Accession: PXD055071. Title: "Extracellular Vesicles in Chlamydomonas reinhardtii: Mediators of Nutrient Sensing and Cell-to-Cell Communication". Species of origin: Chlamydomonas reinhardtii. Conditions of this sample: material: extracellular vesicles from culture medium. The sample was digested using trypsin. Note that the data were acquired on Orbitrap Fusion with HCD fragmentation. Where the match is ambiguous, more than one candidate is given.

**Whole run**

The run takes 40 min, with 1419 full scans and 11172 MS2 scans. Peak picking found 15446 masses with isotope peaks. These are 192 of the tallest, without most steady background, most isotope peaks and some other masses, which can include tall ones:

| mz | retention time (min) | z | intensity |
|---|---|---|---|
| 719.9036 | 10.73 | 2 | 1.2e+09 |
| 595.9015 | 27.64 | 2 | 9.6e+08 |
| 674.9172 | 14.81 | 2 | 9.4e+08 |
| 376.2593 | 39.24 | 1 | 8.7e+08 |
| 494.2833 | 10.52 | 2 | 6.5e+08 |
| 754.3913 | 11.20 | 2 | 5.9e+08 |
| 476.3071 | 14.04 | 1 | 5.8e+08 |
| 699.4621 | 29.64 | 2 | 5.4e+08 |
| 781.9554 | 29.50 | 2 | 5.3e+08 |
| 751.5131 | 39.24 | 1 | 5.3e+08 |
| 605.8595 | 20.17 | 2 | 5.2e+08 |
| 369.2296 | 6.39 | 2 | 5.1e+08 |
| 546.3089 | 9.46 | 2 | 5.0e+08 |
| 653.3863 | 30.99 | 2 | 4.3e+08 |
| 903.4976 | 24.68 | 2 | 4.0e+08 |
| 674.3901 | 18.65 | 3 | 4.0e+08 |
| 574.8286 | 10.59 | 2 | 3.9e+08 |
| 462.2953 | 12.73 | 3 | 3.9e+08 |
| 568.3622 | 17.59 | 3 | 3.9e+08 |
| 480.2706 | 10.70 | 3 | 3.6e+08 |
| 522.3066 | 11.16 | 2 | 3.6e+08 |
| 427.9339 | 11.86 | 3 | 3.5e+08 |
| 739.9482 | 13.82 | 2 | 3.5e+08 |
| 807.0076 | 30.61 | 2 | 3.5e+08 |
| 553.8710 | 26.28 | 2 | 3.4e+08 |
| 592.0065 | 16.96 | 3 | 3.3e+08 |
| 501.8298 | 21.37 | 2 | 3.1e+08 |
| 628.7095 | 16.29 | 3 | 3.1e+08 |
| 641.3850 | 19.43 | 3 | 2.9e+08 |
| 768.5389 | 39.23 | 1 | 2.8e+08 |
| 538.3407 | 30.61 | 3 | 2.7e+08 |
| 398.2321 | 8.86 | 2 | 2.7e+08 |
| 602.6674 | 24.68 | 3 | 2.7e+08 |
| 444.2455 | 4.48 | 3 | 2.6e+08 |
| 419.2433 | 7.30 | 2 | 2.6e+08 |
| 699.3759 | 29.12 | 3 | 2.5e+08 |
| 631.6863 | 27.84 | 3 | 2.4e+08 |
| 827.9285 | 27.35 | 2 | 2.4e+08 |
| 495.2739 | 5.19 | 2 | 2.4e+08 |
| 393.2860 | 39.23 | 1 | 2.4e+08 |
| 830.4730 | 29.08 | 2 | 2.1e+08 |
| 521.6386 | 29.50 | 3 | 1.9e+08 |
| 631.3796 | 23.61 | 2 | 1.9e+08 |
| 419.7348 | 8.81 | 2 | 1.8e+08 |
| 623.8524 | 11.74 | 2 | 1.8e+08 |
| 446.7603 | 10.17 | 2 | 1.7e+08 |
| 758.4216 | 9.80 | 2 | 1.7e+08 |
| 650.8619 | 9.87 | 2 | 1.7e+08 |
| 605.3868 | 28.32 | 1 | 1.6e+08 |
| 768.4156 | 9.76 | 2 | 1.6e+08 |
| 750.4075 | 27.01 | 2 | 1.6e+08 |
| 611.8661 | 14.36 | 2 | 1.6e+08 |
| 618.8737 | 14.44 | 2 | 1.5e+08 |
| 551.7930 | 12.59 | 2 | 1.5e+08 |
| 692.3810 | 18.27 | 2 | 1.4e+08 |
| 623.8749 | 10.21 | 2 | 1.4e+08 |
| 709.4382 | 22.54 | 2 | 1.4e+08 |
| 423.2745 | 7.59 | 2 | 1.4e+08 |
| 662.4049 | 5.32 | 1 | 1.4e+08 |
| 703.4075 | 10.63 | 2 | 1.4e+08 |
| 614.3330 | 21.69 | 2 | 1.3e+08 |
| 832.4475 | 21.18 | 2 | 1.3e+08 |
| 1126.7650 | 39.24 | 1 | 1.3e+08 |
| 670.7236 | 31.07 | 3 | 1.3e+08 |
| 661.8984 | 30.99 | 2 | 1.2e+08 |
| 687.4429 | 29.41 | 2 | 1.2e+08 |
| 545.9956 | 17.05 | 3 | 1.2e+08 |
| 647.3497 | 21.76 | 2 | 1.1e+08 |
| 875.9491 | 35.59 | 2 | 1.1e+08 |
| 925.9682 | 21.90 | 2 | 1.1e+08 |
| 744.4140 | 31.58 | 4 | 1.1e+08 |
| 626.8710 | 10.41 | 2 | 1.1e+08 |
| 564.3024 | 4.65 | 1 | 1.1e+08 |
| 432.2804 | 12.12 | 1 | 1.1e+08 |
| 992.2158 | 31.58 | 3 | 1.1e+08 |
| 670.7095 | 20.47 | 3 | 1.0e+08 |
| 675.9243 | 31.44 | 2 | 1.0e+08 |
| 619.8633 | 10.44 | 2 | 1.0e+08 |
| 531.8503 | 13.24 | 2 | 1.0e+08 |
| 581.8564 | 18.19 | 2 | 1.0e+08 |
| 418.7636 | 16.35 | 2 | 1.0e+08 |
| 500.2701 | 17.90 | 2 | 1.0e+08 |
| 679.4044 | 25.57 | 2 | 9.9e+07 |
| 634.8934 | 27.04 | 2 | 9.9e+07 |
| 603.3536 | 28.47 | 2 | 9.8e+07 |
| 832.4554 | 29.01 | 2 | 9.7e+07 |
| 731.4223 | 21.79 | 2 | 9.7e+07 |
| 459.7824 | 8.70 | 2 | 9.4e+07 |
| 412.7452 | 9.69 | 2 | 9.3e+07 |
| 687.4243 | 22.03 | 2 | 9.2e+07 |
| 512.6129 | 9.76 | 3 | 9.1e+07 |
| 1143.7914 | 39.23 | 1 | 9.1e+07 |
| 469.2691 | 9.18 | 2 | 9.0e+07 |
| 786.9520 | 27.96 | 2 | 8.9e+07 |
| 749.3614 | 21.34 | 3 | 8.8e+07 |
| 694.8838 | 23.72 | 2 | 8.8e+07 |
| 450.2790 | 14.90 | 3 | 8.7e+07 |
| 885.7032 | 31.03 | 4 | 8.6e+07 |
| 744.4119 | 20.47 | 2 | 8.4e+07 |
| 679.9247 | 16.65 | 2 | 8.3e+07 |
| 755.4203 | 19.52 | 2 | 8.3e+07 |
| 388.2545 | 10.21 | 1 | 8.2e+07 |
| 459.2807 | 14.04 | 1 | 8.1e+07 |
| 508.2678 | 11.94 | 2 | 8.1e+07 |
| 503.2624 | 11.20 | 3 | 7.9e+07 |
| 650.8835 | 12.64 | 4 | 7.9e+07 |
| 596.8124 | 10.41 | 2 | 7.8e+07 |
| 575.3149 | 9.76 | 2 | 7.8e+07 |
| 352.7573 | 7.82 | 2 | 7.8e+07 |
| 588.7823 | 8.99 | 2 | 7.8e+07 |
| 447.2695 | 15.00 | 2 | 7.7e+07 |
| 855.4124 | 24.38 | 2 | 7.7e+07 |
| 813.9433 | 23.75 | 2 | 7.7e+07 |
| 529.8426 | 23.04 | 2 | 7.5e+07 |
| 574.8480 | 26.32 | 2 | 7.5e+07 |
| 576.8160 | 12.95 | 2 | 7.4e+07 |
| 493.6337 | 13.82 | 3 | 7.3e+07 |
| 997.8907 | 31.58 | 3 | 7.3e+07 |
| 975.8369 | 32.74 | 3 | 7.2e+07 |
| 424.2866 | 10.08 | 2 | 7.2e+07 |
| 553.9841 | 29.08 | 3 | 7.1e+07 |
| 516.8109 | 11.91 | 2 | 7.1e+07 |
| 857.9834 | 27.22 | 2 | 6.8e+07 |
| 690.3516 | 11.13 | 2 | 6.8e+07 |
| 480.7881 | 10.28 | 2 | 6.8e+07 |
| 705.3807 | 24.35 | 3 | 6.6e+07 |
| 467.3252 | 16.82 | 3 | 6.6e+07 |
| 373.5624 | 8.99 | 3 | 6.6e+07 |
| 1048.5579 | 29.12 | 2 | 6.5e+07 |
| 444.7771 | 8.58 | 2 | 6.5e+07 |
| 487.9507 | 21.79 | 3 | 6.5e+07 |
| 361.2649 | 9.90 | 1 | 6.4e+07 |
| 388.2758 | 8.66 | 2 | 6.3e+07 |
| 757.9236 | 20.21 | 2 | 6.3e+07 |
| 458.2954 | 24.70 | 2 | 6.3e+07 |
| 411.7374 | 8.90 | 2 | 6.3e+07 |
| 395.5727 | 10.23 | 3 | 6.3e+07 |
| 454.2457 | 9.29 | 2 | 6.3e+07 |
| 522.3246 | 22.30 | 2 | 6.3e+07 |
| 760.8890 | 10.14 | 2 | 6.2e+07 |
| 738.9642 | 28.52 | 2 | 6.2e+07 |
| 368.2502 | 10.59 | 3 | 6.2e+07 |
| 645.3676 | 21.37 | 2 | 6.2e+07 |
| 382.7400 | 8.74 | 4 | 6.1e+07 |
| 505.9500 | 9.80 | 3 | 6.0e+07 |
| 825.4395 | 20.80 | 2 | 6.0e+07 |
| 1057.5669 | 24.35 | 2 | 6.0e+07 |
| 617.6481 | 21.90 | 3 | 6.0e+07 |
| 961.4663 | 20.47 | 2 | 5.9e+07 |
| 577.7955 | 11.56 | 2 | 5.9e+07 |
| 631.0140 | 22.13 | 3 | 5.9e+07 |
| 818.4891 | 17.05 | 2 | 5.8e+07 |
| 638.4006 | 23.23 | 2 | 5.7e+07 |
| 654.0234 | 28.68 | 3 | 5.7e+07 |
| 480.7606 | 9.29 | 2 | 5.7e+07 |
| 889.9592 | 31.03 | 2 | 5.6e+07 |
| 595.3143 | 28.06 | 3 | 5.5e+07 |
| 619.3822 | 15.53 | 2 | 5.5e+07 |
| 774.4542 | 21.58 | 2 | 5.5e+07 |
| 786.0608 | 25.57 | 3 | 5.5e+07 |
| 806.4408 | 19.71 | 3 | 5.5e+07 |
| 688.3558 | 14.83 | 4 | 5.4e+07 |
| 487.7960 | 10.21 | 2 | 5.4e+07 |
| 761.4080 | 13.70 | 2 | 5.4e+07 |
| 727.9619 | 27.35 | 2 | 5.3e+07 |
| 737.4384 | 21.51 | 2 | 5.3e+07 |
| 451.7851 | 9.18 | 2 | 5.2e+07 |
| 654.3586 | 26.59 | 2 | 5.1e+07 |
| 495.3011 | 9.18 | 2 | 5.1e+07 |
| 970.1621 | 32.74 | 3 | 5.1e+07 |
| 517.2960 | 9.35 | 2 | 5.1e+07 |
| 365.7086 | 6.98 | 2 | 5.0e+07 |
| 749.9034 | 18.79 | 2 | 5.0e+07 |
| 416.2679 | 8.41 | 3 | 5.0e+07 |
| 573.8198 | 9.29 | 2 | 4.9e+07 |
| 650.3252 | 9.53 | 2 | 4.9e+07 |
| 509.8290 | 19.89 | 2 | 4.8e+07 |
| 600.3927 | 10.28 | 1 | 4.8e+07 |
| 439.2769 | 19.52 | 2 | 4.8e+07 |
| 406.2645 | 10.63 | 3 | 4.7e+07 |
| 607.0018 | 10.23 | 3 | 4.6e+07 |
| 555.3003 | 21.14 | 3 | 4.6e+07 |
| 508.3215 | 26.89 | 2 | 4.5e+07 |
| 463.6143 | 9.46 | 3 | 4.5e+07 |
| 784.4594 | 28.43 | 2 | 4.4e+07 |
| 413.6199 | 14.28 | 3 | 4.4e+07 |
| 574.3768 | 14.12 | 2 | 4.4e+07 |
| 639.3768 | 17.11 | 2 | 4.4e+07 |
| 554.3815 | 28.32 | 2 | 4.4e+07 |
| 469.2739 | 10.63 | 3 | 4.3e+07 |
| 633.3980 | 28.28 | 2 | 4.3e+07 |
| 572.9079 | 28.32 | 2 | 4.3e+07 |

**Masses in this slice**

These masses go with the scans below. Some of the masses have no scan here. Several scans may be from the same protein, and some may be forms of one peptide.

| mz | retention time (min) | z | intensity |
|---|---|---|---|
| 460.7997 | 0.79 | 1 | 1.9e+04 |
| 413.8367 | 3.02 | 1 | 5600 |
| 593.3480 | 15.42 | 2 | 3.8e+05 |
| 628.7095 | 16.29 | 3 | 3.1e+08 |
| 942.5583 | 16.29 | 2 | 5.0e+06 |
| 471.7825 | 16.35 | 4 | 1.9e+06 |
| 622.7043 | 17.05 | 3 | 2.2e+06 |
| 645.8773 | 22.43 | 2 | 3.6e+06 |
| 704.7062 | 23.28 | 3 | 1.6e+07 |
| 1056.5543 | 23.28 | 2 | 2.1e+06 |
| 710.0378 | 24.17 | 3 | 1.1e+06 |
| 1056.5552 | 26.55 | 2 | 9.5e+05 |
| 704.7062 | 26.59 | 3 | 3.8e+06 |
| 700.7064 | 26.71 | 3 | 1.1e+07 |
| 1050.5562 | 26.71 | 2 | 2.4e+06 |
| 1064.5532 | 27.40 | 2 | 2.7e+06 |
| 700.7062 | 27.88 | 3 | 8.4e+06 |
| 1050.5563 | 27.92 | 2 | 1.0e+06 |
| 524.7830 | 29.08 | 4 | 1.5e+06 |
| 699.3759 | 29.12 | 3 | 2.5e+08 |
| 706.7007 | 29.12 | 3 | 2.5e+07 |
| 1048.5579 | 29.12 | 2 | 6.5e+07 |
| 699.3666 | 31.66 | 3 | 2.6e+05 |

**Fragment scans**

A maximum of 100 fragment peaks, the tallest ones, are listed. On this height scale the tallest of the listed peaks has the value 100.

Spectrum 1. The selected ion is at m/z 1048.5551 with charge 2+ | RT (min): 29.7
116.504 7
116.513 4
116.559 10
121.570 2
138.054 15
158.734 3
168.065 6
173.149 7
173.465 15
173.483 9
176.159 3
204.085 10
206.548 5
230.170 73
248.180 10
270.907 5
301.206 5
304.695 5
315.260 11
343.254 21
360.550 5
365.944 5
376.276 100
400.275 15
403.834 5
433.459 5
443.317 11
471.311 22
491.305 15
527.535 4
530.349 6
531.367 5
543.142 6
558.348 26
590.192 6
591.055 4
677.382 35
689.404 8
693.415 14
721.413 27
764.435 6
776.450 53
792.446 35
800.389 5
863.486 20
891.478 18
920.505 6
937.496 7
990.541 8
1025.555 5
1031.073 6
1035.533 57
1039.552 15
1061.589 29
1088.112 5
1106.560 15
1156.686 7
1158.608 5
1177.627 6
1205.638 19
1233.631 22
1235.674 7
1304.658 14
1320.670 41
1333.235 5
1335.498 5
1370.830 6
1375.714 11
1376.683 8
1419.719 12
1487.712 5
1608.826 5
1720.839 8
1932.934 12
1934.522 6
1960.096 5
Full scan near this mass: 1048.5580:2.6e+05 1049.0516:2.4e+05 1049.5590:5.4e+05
Peptide call: (+229.16)-LGASYAAGDAVDVWDK(+229.16) (confident)
Source protein: Uncharacterized protein (CHLRE_09g392867v5, A0A2K3DCH9)
Explained peaks:
376.276 y1
230.170 cleaved tag
1035.533 b9
776.450 y4
1320.670 b12
792.446 b6
677.382 y3
1061.589 y7
721.413 b5
558.348 b4
1233.631 y9
471.311 b3
343.254 b1
863.486 b7
1205.638 b11
891.478 y5
491.305 y2
1106.560 b10
400.275 b2
1039.552 parent-H2O(2+)
693.415 a5
1304.658 y10
1419.719 b13
1375.714 y11
315.260 a1
443.317 a3
990.541 y6
1720.839 b15
920.505 b8
530.349 a4
1158.608 y8-H2O

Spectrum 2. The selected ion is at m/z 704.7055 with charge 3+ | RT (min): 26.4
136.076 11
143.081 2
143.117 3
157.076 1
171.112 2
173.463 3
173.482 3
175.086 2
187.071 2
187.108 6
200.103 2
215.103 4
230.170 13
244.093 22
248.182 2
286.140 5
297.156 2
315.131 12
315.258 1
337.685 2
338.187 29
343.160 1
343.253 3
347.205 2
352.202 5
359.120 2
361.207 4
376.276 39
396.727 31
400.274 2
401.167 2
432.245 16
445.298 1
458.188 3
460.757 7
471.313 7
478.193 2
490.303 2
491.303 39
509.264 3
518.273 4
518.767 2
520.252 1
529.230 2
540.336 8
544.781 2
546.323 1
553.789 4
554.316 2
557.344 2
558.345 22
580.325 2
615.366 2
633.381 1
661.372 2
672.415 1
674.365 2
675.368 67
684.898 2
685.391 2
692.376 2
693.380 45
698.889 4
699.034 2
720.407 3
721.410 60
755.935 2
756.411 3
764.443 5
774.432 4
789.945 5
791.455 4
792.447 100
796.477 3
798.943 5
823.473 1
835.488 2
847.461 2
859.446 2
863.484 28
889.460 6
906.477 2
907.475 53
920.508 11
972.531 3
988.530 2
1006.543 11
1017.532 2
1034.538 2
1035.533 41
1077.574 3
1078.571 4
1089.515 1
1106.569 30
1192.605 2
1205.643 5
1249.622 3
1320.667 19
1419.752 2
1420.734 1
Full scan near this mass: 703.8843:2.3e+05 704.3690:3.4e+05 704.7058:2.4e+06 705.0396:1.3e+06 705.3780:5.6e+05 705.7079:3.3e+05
Against scan 1, the neutral mass is about 16.00 Da heavier. Shared peaks include that scan's b7, b8, b9, b10, b11, b12, y1 and y2. Shifted by that mass: scan 1's y3 to 693.380, y5 to 907.475, y6 to 1006.543, y7 to 1077.574, y9 to 1249.622.
Peptide call: (+229.16)-LGASYAAGDAVDVW(+15.99)DK(+229.16) (probable)
Source protein: Uncharacterized protein (CHLRE_09g392867v5, A0A2K3DCH9)
Explained peaks:
792.447 b6
675.368 y3-H2O
721.410 b5
907.475 y5
693.380 y3
1035.533 b9
491.303 y2
376.276 y1
396.727 y4(2+)
1106.569 b10
338.187 y3-H2O(2+)
863.484 b7
558.345 b4
244.093 internal AGD
1320.667 b12
230.170 cleaved tag
315.131 internal AAGD
920.508 b8
1006.543 y6
136.076 imm Y
540.336 b4-H2O
471.313 b3
889.460 y5-H2O
187.108 internal VD-CO
286.140 internal DAV
1205.643 b11
215.103 internal VD
1078.571 a10
774.432 b6-H2O
343.253 b1
1249.622 y9
1077.574 y7
143.117 internal AV-CO
187.071 internal DA
171.112 internal AV
400.274 b2
988.530 y6-H2O
143.081 internal AA
401.167 internal DAVD
835.488 a7
699.034 parent-NH3(3+)
1192.605 y8
200.103 internal AAG
343.160 internal GDAV
315.258 a1

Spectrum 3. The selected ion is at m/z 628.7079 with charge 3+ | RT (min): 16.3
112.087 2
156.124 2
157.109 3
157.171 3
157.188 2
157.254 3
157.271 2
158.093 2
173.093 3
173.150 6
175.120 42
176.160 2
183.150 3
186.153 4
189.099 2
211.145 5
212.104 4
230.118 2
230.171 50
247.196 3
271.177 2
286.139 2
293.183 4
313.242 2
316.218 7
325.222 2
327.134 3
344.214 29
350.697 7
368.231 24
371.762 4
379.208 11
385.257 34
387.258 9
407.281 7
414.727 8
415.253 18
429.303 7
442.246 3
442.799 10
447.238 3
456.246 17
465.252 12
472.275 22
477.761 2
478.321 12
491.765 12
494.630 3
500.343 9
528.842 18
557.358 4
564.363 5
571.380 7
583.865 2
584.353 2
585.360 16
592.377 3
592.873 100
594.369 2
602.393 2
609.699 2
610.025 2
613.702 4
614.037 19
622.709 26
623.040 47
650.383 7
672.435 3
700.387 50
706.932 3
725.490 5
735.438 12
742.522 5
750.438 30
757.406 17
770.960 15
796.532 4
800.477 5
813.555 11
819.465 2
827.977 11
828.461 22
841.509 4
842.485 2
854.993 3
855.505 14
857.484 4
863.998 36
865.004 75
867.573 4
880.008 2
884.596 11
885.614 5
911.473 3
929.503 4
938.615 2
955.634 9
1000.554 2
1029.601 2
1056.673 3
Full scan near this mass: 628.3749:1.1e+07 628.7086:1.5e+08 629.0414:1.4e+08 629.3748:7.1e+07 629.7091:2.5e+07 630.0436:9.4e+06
Peptide call: (+229.16)-NAGLN(+0.98)GATAAAK(+229.16)PLR (confident)
Source protein: Uncharacterized protein (CHLRE_09g392867v5, A0A2K3DCH9)
Explained peaks:
592.873 y10(2+)
230.171 cleaved tag
700.387 b5
623.040 parent-NH3(3+)
175.120 y1
385.257 y3
750.438 b12(2+)
344.214 b1
622.709 parent-H2O(3+)
368.231 y3-NH3
472.275 b3
528.842 y8(2+)
415.253 b2
757.406 b6
585.360 b4
770.960 y14(2+)
855.505 b14(2+)
478.321 y7(2+)
735.438 y13(2+)
884.596 y6
813.555 y5
442.799 y6(2+)
955.634 y7
387.258 a2
500.343 internal AAK(+229.16)
429.303 internal AK(+229.16)
650.383 y11(2+)
316.218 a1
571.380 internal AAAK(+229.16)
407.281 y5(2+)
725.490 y4-NH3
742.522 y4
564.363 y9(2+)
211.145 internal PL
796.532 y5-NH3
867.573 y6-NH3
929.503 b8
371.762 y4(2+)
1056.673 y8
183.150 internal PL-CO
706.932 y12(2+)
157.109 y1-H2O
173.093 internal AT
158.093 y1-NH3
583.865 y10-H2O(2+)
271.177 y2-NH3
286.139 internal GLN(+0.98)
584.353 y10-NH3(2+)
112.087 imm R-NH3

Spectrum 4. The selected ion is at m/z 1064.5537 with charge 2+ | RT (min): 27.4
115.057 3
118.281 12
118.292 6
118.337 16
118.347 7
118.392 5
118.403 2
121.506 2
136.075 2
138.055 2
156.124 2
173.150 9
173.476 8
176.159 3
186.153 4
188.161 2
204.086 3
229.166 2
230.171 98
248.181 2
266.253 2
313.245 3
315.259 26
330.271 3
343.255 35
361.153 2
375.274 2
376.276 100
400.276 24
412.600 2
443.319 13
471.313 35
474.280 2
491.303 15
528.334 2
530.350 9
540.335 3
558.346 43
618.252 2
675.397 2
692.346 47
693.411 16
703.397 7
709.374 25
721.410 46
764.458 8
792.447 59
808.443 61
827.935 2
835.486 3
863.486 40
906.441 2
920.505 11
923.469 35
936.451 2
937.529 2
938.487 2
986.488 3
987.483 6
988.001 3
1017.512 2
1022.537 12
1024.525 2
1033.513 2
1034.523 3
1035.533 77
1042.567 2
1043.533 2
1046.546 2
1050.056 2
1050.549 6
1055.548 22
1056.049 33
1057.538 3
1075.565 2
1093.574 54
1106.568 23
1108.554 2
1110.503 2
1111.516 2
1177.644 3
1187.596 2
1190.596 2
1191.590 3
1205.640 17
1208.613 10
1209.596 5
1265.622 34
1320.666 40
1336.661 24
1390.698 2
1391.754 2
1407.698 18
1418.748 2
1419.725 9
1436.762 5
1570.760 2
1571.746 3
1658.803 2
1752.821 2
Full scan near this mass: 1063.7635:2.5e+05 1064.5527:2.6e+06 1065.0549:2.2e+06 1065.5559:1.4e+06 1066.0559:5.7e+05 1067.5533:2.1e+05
Relative to scan 1, the neutral mass is about 32.00 Da heavier. Recurring here: scan 1's b8, b9, b10, b11, b12, b13, y1 and y2. Moved by the same mass: scan 1's b15 to 1752.821, y3 to 709.374, y4 to 808.443, y5 to 923.469, y6 to 1022.537.
Peptide call: (+229.16)-LGASYAAGDAVDVW(+31.99)DK(+229.16) (probable)
Source protein: Uncharacterized protein (CHLRE_09g392867v5, A0A2K3DCH9)
Explained peaks:
376.276 y1
230.171 cleaved tag
1035.533 b9
808.443 y4
792.447 b6
1093.574 y7
692.346 y3-NH3
721.410 b5
558.346 b4
863.486 b7
1320.666 b12
471.313 b3
923.469 y5
343.255 b1
1265.622 y9
1056.049 parent-NH3(2+)
315.259 a1
709.374 y3
1336.661 y10
400.276 b2
1106.568 b10
1055.548 parent-H2O(2+)
1407.698 y11
1205.640 b11
693.411 a5
491.303 y2
443.319 a3
1022.537 y6
920.505 b8
1208.613 y8
530.350 a4
1419.725 b13
703.397 b5-H2O
1177.644 a11
835.486 a7
540.335 b4-H2O
1191.590 y8-H2O 13C
906.441 y5-NH3
1190.596 y8-H2O
1570.760 y12
136.075 imm Y
1752.821 b15
1075.565 y7-H2O
474.280 y2-NH3

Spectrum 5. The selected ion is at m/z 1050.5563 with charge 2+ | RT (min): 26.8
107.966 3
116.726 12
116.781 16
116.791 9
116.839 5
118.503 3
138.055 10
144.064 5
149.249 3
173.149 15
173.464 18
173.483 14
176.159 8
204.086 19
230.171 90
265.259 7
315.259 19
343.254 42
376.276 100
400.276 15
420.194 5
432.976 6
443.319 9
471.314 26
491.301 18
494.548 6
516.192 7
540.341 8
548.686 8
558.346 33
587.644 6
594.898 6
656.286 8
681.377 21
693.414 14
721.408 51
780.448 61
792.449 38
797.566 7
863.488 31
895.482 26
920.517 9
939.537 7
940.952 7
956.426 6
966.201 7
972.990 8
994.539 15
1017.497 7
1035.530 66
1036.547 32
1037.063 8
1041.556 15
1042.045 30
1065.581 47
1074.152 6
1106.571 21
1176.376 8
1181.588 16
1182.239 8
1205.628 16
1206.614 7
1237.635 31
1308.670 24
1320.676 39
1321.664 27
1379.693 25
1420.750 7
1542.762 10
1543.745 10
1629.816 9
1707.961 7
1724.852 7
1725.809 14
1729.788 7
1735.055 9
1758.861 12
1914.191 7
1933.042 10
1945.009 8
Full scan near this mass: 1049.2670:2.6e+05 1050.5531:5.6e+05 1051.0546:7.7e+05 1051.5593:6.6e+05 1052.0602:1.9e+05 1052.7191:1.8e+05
Relative to scan 1, this peptide measures about 4.00 Da heavier. The peaks in common include scan 1's b7, b8, b9, b10, b11, b12, y1 and y2. Shifted by that mass: that scan's b15 to 1724.852, y3 to 681.377, y4 to 780.448, y5 to 895.482, y6 to 994.539.
Peptide call: (+229.16)-LGASYAAGDAVDVW(+3.99)DK(+229.16) (probable)
Source protein: Uncharacterized protein (CHLRE_09g392867v5, A0A2K3DCH9)
Explained peaks:
376.276 y1
230.171 cleaved tag
1035.530 b9
780.448 y4
721.408 b5
1065.581 y7
343.254 b1
1320.676 b12
792.449 b6
558.346 b4
1237.635 y9
863.488 b7
1042.045 parent-NH3(2+)
895.482 y5
471.314 b3
1379.693 y11
1308.670 y10
681.377 y3
1106.571 b10
315.259 a1
491.301 y2
1205.628 b11
400.276 b2
994.539 y6
1041.556 parent-H2O(2+)
693.414 a5
1542.762 y12
1629.816 y13
443.319 a3
920.517 b8
540.341 b4-H2O
1724.852 b15

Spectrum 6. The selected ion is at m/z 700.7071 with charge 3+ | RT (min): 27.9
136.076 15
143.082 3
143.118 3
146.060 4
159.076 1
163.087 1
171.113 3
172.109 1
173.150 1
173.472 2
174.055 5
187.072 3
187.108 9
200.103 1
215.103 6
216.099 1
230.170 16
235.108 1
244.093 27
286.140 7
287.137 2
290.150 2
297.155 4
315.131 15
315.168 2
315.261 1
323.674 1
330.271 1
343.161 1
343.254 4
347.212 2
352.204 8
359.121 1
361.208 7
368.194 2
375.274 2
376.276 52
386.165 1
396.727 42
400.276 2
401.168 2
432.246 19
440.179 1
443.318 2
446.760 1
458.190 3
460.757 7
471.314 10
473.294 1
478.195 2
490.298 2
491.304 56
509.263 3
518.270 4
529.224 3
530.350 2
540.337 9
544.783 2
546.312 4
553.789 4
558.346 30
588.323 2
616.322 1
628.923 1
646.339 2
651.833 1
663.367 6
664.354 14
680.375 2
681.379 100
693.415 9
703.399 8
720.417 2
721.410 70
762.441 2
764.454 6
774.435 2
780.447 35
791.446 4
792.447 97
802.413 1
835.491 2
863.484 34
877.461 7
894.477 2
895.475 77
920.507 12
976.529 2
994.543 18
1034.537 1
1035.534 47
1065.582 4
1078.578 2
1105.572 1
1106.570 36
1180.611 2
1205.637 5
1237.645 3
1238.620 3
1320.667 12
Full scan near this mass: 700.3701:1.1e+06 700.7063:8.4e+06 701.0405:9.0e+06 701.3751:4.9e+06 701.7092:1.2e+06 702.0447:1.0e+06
Same neutral mass as scan 5, in a different charge state. The peaks in common include that scan's b12, y1, y2, y3, y4, y5, y6 and y7.
Peptide call: (+229.16)-LGASYAAGDAVDVW(+3.99)DK(+229.16) (probable)
Source protein: Uncharacterized protein (CHLRE_09g392867v5, A0A2K3DCH9)
Explained peaks:
681.379 y3
792.447 b6
895.475 y5
721.410 b5
491.304 y2
376.276 y1
1035.534 b9
1106.570 b10
780.447 y4
863.484 b7
558.346 b4
244.093 internal AGD
994.543 y6
230.170 cleaved tag
315.131 internal AAGD
136.076 imm Y
664.354 y3-NH3
1320.667 b12
920.507 b8
471.314 b3
693.415 a5
187.108 internal VD-CO
540.337 b4-H2O
703.399 b5-H2O
877.461 y5-H2O
286.140 internal DAV
215.103 internal VD
764.454 a6
663.367 y3-H2O
1205.637 b11
343.254 b1
1065.582 y7
143.118 internal AV-CO
143.082 internal AA
187.072 internal DA
171.113 internal AV
774.435 b6-H2O
400.276 b2
835.491 a7
976.529 y6-H2O
1078.578 a10
1180.611 y8
762.441 y4-H2O
401.168 internal DAVD
443.318 a3
530.350 a4
290.150 internal VW(+3.99)
159.076 internal AS
473.294 y2-H2O
315.261 a1
216.099 internal GAS
343.161 internal GDAV
235.108 internal YA
200.103 internal AAG

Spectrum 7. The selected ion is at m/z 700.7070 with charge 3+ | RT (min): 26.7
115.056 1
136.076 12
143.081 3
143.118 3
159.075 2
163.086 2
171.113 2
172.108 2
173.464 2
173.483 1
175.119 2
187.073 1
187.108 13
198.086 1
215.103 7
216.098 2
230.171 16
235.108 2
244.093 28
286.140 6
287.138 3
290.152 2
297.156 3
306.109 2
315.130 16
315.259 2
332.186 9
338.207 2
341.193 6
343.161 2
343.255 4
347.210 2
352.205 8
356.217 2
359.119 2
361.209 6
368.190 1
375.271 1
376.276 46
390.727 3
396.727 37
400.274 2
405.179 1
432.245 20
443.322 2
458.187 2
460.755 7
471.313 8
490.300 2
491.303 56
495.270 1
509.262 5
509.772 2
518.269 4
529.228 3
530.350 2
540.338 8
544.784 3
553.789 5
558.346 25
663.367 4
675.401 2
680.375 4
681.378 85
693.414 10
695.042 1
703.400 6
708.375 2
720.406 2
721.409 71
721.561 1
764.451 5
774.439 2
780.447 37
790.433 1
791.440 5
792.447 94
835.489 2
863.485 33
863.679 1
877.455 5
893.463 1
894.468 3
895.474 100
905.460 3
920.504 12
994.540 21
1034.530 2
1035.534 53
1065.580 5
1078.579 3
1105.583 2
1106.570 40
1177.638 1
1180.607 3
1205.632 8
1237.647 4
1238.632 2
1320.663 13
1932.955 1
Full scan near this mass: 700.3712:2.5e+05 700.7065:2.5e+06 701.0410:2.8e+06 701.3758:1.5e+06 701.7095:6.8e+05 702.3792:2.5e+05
The same precursor as scan 6. The peaks in common include that scan's y1, y2, y3, y4, y5, y6, y7 and y8.
Peptide call: (+229.16)-LGASYAAGDAVDVW(+3.99)DK(+229.16) (probable)
Source protein: Uncharacterized protein (CHLRE_09g392867v5, A0A2K3DCH9)
Explained peaks:
895.474 y5
792.447 b6
681.378 y3
721.409 b5
491.303 y2
1035.534 b9
376.276 y1
1106.570 b10
780.447 y4
863.485 b7
244.093 internal AGD
558.346 b4
994.540 y6
230.171 cleaved tag
315.130 internal AAGD
1320.663 b12
187.108 internal VD-CO
920.504 b8
136.076 imm Y
693.414 a5
332.186 y3-H2O(2+)
471.313 b3
1205.632 b11
540.338 b4-H2O
215.103 internal VD
703.400 b5-H2O
341.193 y3(2+)
286.140 internal DAV
764.451 a6
1065.580 y7
877.455 y5-H2O
663.367 y3-H2O
343.255 b1
1078.579 a10
1180.607 y8
143.081 internal AA
143.118 internal AV-CO
390.727 y4(2+)
171.113 internal AV
530.350 a4
306.109 internal W(+3.99)D
400.274 b2
835.489 a7
290.152 internal VW(+3.99)
774.439 b6-H2O
159.075 internal AS
216.098 internal GAS
443.322 a3
315.259 a1
235.108 internal YA
343.161 internal GDAV
405.179 internal DVW(+3.99)
1177.638 a11
198.086 internal GAS-H2O
187.073 internal DA

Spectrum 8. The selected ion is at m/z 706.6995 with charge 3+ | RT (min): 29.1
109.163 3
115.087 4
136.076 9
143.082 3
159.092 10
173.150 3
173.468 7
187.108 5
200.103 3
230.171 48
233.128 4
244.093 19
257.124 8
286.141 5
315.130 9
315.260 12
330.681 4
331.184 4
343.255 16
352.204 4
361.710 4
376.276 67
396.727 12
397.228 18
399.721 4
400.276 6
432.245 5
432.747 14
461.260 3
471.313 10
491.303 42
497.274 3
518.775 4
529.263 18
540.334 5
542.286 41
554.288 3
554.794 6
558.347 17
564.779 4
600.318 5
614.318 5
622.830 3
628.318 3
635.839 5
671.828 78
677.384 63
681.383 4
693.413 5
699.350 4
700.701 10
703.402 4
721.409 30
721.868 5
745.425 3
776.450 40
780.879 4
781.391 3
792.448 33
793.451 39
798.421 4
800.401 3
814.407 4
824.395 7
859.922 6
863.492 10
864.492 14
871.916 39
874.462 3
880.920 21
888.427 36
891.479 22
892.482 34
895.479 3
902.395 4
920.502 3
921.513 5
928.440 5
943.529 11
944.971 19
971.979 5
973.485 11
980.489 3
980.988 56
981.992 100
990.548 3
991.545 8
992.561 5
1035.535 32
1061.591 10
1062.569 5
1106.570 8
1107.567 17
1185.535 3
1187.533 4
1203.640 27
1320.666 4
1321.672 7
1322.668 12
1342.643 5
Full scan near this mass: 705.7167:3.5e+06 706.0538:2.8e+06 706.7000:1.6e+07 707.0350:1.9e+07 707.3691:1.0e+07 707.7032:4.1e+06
Against scan 1, the neutral mass is about 21.98 Da heavier. Shared peaks include that scan's b8, y1, y2, y3, y4, y5, y6 and y7. Shifted by that mass: that scan's b12 to 1342.643.
Peptide call: (+229.16)-LGASYAAGDAVDVWDK(+229.16) plus a sodium ion in place of a proton (+21.982 Da), site not determined (probable)
Source protein: Uncharacterized protein (CHLRE_09g392867v5, A0A2K3DCH9)
Explained peaks:
376.276 y1
677.384 y3
230.171 cleaved tag
491.303 y2
776.450 y4
888.427 y15(2+)
792.448 b6
721.409 b5
891.479 y5
558.347 b4
343.255 b1
315.260 a1
159.092 imm W
700.701 parent-H2O(3+)
471.313 b3
1061.591 y7
136.076 imm Y
824.395 y13(2+)
400.276 b2
859.922 y14(2+)
1342.643 b12
286.141 internal AVD
693.413 a5
540.334 b4-H2O
330.681 y3-NH3(2+)
780.879 y12(2+)
703.402 b5-H2O
699.350 y11(2+)
200.103 internal AAG
990.548 y6
920.502 b8

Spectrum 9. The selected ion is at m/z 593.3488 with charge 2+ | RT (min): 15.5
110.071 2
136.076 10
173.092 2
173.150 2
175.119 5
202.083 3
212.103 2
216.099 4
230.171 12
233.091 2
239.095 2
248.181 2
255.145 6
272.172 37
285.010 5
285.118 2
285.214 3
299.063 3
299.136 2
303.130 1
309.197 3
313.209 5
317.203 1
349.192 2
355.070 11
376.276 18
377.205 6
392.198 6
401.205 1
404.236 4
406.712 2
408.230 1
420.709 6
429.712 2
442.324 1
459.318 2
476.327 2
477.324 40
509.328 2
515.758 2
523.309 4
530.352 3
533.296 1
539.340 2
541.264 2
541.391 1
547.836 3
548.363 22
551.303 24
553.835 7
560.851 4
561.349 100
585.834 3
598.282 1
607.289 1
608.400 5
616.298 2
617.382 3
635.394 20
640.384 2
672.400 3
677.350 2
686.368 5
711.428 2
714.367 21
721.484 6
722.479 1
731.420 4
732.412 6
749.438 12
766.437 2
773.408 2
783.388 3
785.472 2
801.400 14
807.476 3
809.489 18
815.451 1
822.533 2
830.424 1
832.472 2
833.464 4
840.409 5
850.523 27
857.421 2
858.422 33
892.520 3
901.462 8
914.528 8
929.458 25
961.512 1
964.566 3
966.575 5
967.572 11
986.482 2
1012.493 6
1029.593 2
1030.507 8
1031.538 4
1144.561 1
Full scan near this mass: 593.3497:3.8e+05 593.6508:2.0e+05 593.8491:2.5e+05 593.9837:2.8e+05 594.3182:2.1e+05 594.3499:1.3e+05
Peptide call: (+229.16)-M(+15.99)PVVIEPR (probable)
Source protein: Uncharacterized protein (CHLRE_09g392867v5, A0A2K3DCH9)
Explained peaks:
561.349 parent-CH4SO(2+)
272.172 y2
850.523 b6-CH4SO
809.489 y7
230.171 cleaved tag
914.528 b6
721.484 b5-CH4SO
377.205 b1
255.145 y2-NH3
608.400 b4-CH4SO
175.119 y1
672.400 b4
509.328 b3-CH4SO

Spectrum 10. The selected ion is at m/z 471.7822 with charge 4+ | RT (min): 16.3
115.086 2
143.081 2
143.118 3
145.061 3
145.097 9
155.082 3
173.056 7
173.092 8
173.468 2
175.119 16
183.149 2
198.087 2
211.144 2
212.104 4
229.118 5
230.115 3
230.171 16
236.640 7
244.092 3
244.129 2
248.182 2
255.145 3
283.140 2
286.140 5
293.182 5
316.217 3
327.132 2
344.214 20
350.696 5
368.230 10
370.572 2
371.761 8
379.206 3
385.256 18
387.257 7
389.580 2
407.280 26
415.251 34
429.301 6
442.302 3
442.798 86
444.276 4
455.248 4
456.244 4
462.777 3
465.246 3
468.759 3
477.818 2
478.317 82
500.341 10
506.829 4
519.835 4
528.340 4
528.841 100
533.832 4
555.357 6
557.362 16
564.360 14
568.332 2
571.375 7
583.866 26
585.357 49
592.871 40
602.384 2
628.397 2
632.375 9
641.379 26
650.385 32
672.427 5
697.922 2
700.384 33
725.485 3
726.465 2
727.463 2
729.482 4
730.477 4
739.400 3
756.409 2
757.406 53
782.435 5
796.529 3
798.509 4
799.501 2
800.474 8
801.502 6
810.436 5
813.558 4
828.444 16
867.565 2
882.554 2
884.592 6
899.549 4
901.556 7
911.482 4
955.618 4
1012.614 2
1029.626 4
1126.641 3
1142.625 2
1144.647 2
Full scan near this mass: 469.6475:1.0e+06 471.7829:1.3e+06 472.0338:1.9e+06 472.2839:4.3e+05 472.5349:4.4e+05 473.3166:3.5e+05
Same neutral mass as scan 3, at another charge and at about the same time. The peaks in common include scan 3's y5(2+), y6, y6(2+), y7(2+), y8(2+), y9(2+), y10(2+) and y11(2+).
Peptide call: (+229.16)-NAGLN(+0.98)GATAAAK(+229.16)PLR (confident)
Source protein: Uncharacterized protein (CHLRE_09g392867v5, A0A2K3DCH9)
Explained peaks:
528.841 y8(2+)
442.798 y6(2+)
478.317 y7(2+)
757.406 b6
585.357 b4
592.871 y10(2+)
415.251 b2
700.384 b5
650.385 y11(2+)
407.280 y5(2+)
641.379 y11-H2O(2+)
583.866 y10-H2O(2+)
344.214 b1
385.256 y3
557.362 a4
230.171 cleaved tag
175.119 y1
828.444 b7
564.360 y9(2+)
500.341 internal AAK(+229.16)
368.230 y3-NH3
145.097 internal AT-CO
173.092 internal AT
371.761 y4(2+)
173.056 internal N(+0.98)G
387.257 a2
571.375 internal AAAK(+229.16)
884.592 y6
555.357 y9-H2O(2+)
429.301 internal AK(+229.16)
229.118 internal LN(+0.98)
810.436 b7-H2O
286.140 internal GLN(+0.98)
444.276 a3
813.558 y5
519.835 y8-H2O(2+)
212.104 internal GAT-H2O
911.482 b8-H2O
455.248 b3-NH3
155.082 internal AT-H2O
244.092 internal N(+0.98)GA
725.485 y4-NH3
796.529 y5-NH3
316.217 a1
739.400 b6-H2O
145.061 internal N(+0.98)G-CO
230.115 internal GAT
244.129 internal ATA
867.565 y6-NH3
568.332 b4-NH3
183.149 internal PL-CO
115.086 internal AA-CO
143.081 internal AA
211.144 internal PL
697.922 y12-H2O(2+)

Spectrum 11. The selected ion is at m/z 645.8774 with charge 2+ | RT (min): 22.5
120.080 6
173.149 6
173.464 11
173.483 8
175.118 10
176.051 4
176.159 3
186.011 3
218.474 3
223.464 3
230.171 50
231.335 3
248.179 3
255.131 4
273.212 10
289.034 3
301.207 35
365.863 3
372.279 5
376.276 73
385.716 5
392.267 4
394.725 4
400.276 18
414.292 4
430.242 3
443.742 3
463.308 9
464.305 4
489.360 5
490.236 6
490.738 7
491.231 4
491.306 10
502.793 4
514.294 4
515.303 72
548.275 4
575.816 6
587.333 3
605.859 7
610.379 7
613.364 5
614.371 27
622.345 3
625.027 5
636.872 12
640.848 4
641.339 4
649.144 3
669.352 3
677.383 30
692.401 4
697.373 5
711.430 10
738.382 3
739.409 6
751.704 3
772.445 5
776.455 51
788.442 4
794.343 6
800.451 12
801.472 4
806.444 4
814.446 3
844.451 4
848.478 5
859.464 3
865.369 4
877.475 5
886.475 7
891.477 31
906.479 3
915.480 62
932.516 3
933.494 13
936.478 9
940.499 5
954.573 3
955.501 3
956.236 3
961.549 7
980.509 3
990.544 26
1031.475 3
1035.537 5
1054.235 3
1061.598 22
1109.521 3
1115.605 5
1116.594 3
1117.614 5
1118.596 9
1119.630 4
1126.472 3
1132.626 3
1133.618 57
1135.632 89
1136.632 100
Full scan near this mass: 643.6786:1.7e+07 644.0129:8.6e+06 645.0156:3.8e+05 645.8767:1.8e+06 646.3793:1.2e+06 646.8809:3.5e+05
Compared with scan 1, this peptide measures about 805.36 Da lighter. Recurring here: scan 1's y1, y2, y3, y4, y5 and y6. Moved by the same mass: that scan's b10 to 301.207 (b1 here), b11 to 400.276 (b2 here), b12 to 515.303 (b3 here), b13 to 614.371 (b4 here), b15 to 915.480 (b6 here).
Peptide call: (+229.16)-AVDVWDK(+229.16) (confident)
Source protein: Uncharacterized protein (CHLRE_09g392867v5, A0A2K3DCH9)
Explained peaks:
376.276 y1
515.303 b3
915.480 b6
776.455 y4
230.171 cleaved tag
301.207 b1
891.477 y5
677.383 y3
614.371 b4
990.544 y6
400.276 b2
800.451 b5
636.872 parent-H2O(2+)
273.212 a1
491.306 y2
372.279 a2

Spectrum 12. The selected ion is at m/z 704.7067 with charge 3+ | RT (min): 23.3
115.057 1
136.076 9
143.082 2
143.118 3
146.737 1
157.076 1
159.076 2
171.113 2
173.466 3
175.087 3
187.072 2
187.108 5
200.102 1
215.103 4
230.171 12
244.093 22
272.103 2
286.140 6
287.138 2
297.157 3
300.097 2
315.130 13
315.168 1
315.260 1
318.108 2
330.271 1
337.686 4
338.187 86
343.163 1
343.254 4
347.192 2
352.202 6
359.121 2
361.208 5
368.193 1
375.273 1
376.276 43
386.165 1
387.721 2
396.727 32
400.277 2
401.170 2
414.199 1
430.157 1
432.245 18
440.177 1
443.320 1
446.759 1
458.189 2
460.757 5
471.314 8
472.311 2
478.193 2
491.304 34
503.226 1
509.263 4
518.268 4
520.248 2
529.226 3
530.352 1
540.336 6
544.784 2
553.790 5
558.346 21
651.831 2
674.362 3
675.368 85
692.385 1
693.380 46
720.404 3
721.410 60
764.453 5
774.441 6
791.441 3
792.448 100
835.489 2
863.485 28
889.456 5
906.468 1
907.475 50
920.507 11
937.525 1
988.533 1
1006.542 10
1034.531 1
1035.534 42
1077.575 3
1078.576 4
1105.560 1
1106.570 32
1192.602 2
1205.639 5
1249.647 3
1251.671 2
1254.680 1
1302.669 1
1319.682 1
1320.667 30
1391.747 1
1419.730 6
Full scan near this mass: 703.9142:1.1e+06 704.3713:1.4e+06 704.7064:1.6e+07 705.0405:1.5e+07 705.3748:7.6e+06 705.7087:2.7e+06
Same precursor as scan 2, but 3 min earlier. Recurring here: that scan's y1, y2, y3, y4(2+), y5, y6, y7 and y8.
Peptide call: (+229.16)-LGASYAAGDAVDVW(+15.99)DK(+229.16) (probable)
Source protein: Uncharacterized protein (CHLRE_09g392867v5, A0A2K3DCH9)
Explained peaks:
792.448 b6
338.187 y3-H2O(2+)
675.368 y3-H2O
721.410 b5
907.475 y5
693.380 y3
376.276 y1
1035.534 b9
491.304 y2
396.727 y4(2+)
1106.570 b10
1320.667 b12
863.485 b7
244.093 internal AGD
558.346 b4
315.130 internal AAGD
230.171 cleaved tag
920.507 b8
1006.542 y6
136.076 imm Y
471.314 b3
540.336 b4-H2O
1419.730 b13
286.140 internal DAV
774.441 b6-H2O
187.108 internal VD-CO
1205.639 b11
889.456 y5-H2O
764.453 a6
1078.576 a10
215.103 internal VD
343.254 b1
1077.575 y7
143.118 internal AV-CO
171.113 internal AV
187.072 internal DA
347.192 y3(2+)
143.082 internal AA
400.277 b2
1192.602 y8
835.489 a7
318.108 internal W(+15.99)D
651.831 y10-H2O(2+)
401.170 internal DAVD
159.076 internal AS
387.721 y4-H2O(2+)
988.533 y6-H2O
1391.747 a13
530.352 a4
443.320 a3
315.260 a1
200.102 internal AAG
343.163 internal GDAV

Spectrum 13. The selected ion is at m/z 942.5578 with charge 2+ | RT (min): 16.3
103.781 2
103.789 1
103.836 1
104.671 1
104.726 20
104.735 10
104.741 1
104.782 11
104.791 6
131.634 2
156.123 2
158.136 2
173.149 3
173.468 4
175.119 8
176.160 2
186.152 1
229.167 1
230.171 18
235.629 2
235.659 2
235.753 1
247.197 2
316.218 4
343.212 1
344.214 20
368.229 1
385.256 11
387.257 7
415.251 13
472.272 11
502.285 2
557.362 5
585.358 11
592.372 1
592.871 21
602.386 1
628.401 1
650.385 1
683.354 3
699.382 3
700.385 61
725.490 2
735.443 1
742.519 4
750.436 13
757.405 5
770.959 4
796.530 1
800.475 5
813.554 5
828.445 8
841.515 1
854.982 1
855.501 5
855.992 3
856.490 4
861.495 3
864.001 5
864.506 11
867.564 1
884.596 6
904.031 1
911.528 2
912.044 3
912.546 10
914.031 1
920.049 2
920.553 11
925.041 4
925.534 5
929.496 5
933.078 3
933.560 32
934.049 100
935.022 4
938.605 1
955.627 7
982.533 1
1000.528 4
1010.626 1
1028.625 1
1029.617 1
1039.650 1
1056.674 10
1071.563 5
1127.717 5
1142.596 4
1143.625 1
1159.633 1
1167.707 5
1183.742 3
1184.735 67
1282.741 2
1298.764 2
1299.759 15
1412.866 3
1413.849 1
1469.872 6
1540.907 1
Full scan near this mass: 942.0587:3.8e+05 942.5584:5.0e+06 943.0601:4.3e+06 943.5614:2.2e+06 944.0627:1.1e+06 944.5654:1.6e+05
Same neutral mass as scan 3, at another charge and at about the same time. Shared peaks include scan 3's y5, y6, y7, y8, y10(2+), y11(2+), y13(2+) and y14(2+).
Peptide call: (+229.16)-NAGLN(+0.98)GATAAAK(+229.16)PLR (confident)
Source protein: Uncharacterized protein (CHLRE_09g392867v5, A0A2K3DCH9)
Explained peaks:
934.049 parent-NH3(2+)
1184.735 y10
700.385 b5
933.560 parent-H2O(2+)
592.871 y10(2+)
344.214 b1
230.171 cleaved tag
1299.759 y11
750.436 b12(2+)
415.251 b2
585.358 b4
472.272 b3
385.256 y3
1056.674 y8
175.119 y1
828.445 b7
387.257 a2
955.627 y7
1469.872 y13
884.596 y6
813.554 y5
929.496 b8
855.501 b14(2+)
557.362 a4
1167.707 y10-NH3
1071.563 b10
757.405 b6
1127.717 y9
316.218 a1
1000.528 b9
770.959 y14(2+)
1142.596 b11
742.519 y4
683.354 b5-NH3
1282.741 y11-NH3
725.490 y4-NH3
867.564 y6-NH3
650.385 y11(2+)
735.443 y13(2+)
1039.650 y8-NH3
368.229 y3-NH3
1540.907 y14
796.530 y5-NH3
938.605 y7-NH3

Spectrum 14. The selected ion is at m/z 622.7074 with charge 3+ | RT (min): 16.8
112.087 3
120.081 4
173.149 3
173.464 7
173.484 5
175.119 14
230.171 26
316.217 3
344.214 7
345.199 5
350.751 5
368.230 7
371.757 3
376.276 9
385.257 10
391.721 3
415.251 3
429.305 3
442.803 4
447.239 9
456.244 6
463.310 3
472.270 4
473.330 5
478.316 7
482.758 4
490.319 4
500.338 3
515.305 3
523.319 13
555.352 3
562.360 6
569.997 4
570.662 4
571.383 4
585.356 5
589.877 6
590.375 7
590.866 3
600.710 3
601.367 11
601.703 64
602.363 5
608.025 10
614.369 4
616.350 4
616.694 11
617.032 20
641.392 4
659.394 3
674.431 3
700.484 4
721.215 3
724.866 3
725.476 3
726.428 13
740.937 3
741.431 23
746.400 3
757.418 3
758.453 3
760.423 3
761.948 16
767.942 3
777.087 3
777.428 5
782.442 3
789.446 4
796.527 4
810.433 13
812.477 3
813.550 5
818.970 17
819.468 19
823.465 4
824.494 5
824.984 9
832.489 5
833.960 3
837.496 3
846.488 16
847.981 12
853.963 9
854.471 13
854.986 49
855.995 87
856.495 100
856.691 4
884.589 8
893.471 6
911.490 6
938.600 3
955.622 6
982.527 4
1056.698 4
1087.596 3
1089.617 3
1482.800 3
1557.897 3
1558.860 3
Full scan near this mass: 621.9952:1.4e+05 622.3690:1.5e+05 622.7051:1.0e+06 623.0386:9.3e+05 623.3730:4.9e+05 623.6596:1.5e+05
Relative to scan 10, the neutral mass is about 18.00 Da lighter. Shared peaks include scan 10's b4, y1, y3, y4(2+), y5, y6, y6(2+) and y7(2+). Moved by the same mass: that scan's b7 to 810.433.
Peptide call: (+229.16)-NAGLN(-17.03)GATAAAK(+229.16)PLR (likely)
Source protein: Uncharacterized protein (CHLRE_09g392867v5, A0A2K3DCH9), if the peptide is right
Explained peaks:
230.171 cleaved tag
741.431 b12(2+)
617.032 parent-NH3(3+)
846.488 b14(2+)
761.948 y14(2+)
175.119 y1
810.433 b7
726.428 y13(2+)
616.694 parent-H2O(3+)
385.257 y3
884.589 y6
344.214 b1
478.316 y7(2+)
368.230 y3-NH3
893.471 b8-H2O
911.490 b8
955.622 y7
813.550 y5
585.356 b4
982.527 b9
472.270 b3
796.527 y5-NH3
442.803 y6(2+)
415.251 b2
725.476 y4-NH3
112.087 imm R-NH3
500.338 internal AAK(+229.16)
782.442 a7
837.496 b14-H2O(2+)
555.352 y9-H2O(2+)
938.600 y7-NH3
316.217 a1
371.757 y4(2+)

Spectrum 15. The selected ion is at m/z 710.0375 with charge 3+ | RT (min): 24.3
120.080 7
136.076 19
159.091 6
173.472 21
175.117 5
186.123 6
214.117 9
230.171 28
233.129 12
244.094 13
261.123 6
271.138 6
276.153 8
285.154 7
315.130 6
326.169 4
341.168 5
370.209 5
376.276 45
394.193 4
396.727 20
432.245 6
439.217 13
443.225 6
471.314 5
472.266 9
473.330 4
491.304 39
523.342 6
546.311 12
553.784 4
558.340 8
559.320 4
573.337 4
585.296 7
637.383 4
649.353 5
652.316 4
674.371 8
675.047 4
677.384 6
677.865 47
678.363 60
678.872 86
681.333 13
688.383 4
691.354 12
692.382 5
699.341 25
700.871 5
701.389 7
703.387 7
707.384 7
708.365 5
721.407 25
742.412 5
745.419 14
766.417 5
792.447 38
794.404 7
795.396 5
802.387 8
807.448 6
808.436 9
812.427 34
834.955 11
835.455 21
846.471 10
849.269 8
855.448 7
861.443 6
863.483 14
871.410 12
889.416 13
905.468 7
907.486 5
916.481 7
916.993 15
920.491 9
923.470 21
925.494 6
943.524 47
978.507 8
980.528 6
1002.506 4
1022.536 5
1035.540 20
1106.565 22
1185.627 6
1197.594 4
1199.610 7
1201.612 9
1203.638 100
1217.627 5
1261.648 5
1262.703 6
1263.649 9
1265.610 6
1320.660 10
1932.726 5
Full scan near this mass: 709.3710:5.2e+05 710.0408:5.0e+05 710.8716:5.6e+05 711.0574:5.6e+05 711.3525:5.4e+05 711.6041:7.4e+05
Same neutral mass as scan 4, in a different charge state, but 3 min earlier. The peaks in common include scan 4's b10, b12, y1, y2, y4, y5, y6 and y9.
Peptide call: (+229.16)-LGASYAAGDAVDVW(+31.99)DK(+229.16) (likely)
Source protein: Uncharacterized protein (CHLRE_09g392867v5, A0A2K3DCH9), if the peptide is right
Explained peaks:
376.276 y1
491.304 y2
792.447 b6
230.171 cleaved tag
721.407 b5
1106.565 b10
923.470 y5
1035.540 b9
136.076 imm Y
863.483 b7
244.094 internal AGD
691.354 y3-H2O
1320.660 b12
920.491 b8
808.436 y4
558.340 b4
905.468 y5-H2O
703.387 b5-H2O
1265.610 y9
159.091 imm W
315.130 internal AAGD
471.314 b3
1022.536 y6

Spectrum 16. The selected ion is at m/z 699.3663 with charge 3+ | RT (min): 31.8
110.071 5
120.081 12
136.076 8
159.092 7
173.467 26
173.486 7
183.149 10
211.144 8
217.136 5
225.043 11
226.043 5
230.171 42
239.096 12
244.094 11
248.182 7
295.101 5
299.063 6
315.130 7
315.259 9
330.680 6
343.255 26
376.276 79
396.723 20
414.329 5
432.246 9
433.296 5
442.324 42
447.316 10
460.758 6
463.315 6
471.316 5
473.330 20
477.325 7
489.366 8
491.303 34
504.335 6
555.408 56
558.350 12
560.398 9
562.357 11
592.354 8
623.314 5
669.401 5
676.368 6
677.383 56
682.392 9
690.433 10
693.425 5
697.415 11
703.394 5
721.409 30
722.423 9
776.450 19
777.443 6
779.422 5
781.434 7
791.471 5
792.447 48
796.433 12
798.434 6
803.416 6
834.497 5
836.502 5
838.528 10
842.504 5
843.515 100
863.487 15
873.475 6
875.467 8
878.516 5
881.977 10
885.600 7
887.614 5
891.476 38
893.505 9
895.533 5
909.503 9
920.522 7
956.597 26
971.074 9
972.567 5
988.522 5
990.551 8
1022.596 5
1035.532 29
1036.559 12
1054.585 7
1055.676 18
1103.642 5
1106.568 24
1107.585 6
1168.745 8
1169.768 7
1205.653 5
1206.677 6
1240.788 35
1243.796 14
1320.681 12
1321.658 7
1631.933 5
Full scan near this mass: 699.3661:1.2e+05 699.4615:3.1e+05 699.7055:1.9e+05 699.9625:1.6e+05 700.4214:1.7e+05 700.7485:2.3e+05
Same neutral mass as scan 1, in a different charge state, but 2 min later. Shared peaks include scan 1's b9, b10, y1, y2, y3, y4, y5 and y6.
Peptide call: (+229.16)-LGASYAAGDAVDVWDK(+229.16) (probable)
Source protein: Uncharacterized protein (CHLRE_09g392867v5, A0A2K3DCH9)
Explained peaks:
376.276 y1
677.383 y3
792.447 b6
230.171 cleaved tag
891.476 y5
491.303 y2
721.409 b5
1035.532 b9
343.255 b1
1106.568 b10
776.450 y4
863.487 b7
558.350 b4
244.094 internal AGD
315.259 a1
990.551 y6
136.076 imm Y
159.092 imm W
315.130 internal AAGD
330.680 y3-NH3(2+)
873.475 y5-H2O
471.316 b3
703.394 b5-H2O

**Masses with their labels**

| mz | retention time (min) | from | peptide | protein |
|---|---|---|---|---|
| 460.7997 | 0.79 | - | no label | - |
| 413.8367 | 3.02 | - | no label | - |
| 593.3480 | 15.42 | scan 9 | (+229.16)-M(+15.99)PVVIEPR | Uncharacterized protein (A0A2K3DCH9) |
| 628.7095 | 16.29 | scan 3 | (+229.16)-NAGLN(+0.98)GATAAAK(+229.16)PLR | Uncharacterized protein (A0A2K3DCH9) |
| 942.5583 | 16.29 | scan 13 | (+229.16)-NAGLN(+0.98)GATAAAK(+229.16)PLR | Uncharacterized protein (A0A2K3DCH9) |
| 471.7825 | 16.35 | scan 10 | (+229.16)-NAGLN(+0.98)GATAAAK(+229.16)PLR | Uncharacterized protein (A0A2K3DCH9) |
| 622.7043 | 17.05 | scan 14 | (+229.16)-NAGLN(-17.03)GATAAAK(+229.16)PLR (uncertain) | Uncharacterized protein (A0A2K3DCH9), if the peptide is right |
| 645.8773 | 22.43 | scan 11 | (+229.16)-AVDVWDK(+229.16) | Uncharacterized protein (A0A2K3DCH9) |
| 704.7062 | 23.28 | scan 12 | (+229.16)-LGASYAAGDAVDVW(+15.99)DK(+229.16) | Uncharacterized protein (A0A2K3DCH9) |
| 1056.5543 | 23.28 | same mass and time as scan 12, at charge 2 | (+229.16)-LGASYAAGDAVDVW(+15.99)DK(+229.16) | Uncharacterized protein (A0A2K3DCH9) |
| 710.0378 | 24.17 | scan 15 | (+229.16)-LGASYAAGDAVDVW(+31.99)DK(+229.16) (uncertain) | Uncharacterized protein (A0A2K3DCH9), if the peptide is right |
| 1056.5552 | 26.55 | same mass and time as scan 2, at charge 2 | (+229.16)-LGASYAAGDAVDVW(+15.99)DK(+229.16) | Uncharacterized protein (A0A2K3DCH9) |
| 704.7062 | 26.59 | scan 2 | (+229.16)-LGASYAAGDAVDVW(+15.99)DK(+229.16) | Uncharacterized protein (A0A2K3DCH9) |
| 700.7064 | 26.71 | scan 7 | (+229.16)-LGASYAAGDAVDVW(+3.99)DK(+229.16) | Uncharacterized protein (A0A2K3DCH9) |
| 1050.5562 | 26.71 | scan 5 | (+229.16)-LGASYAAGDAVDVW(+3.99)DK(+229.16) | Uncharacterized protein (A0A2K3DCH9) |
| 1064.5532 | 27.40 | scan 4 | (+229.16)-LGASYAAGDAVDVW(+31.99)DK(+229.16) | Uncharacterized protein (A0A2K3DCH9) |
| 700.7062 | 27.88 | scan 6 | (+229.16)-LGASYAAGDAVDVW(+3.99)DK(+229.16) | Uncharacterized protein (A0A2K3DCH9) |
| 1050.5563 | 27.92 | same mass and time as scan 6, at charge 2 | (+229.16)-LGASYAAGDAVDVW(+3.99)DK(+229.16) | Uncharacterized protein (A0A2K3DCH9) |
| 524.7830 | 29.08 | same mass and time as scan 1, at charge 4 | (+229.16)-LGASYAAGDAVDVWDK(+229.16) | Uncharacterized protein (A0A2K3DCH9) |
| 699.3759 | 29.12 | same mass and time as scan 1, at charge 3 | (+229.16)-LGASYAAGDAVDVWDK(+229.16) | Uncharacterized protein (A0A2K3DCH9) |
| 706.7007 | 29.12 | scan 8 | (+229.16)-LGASYAAGDAVDVWDK(+229.16), carrying a sodium ion in place of a proton (+21.982 Da) at an undetermined site | Uncharacterized protein (A0A2K3DCH9) |
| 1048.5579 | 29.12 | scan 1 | (+229.16)-LGASYAAGDAVDVWDK(+229.16) | Uncharacterized protein (A0A2K3DCH9) |
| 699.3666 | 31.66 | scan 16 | (+229.16)-LGASYAAGDAVDVWDK(+229.16) | Uncharacterized protein (A0A2K3DCH9) |

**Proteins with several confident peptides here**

- Scans 1, 2, 3, 4, 5, 6, 7, 8, 9, 10, 11, 12, 13 and 16: 4 peptides of Uncharacterized protein (CHLRE_09g392867v5, A0A2K3DCH9). These scans cover residues 2680-2710 and 2724-2731 of its 4389 residues. Scans 14 and 15 may belong here too.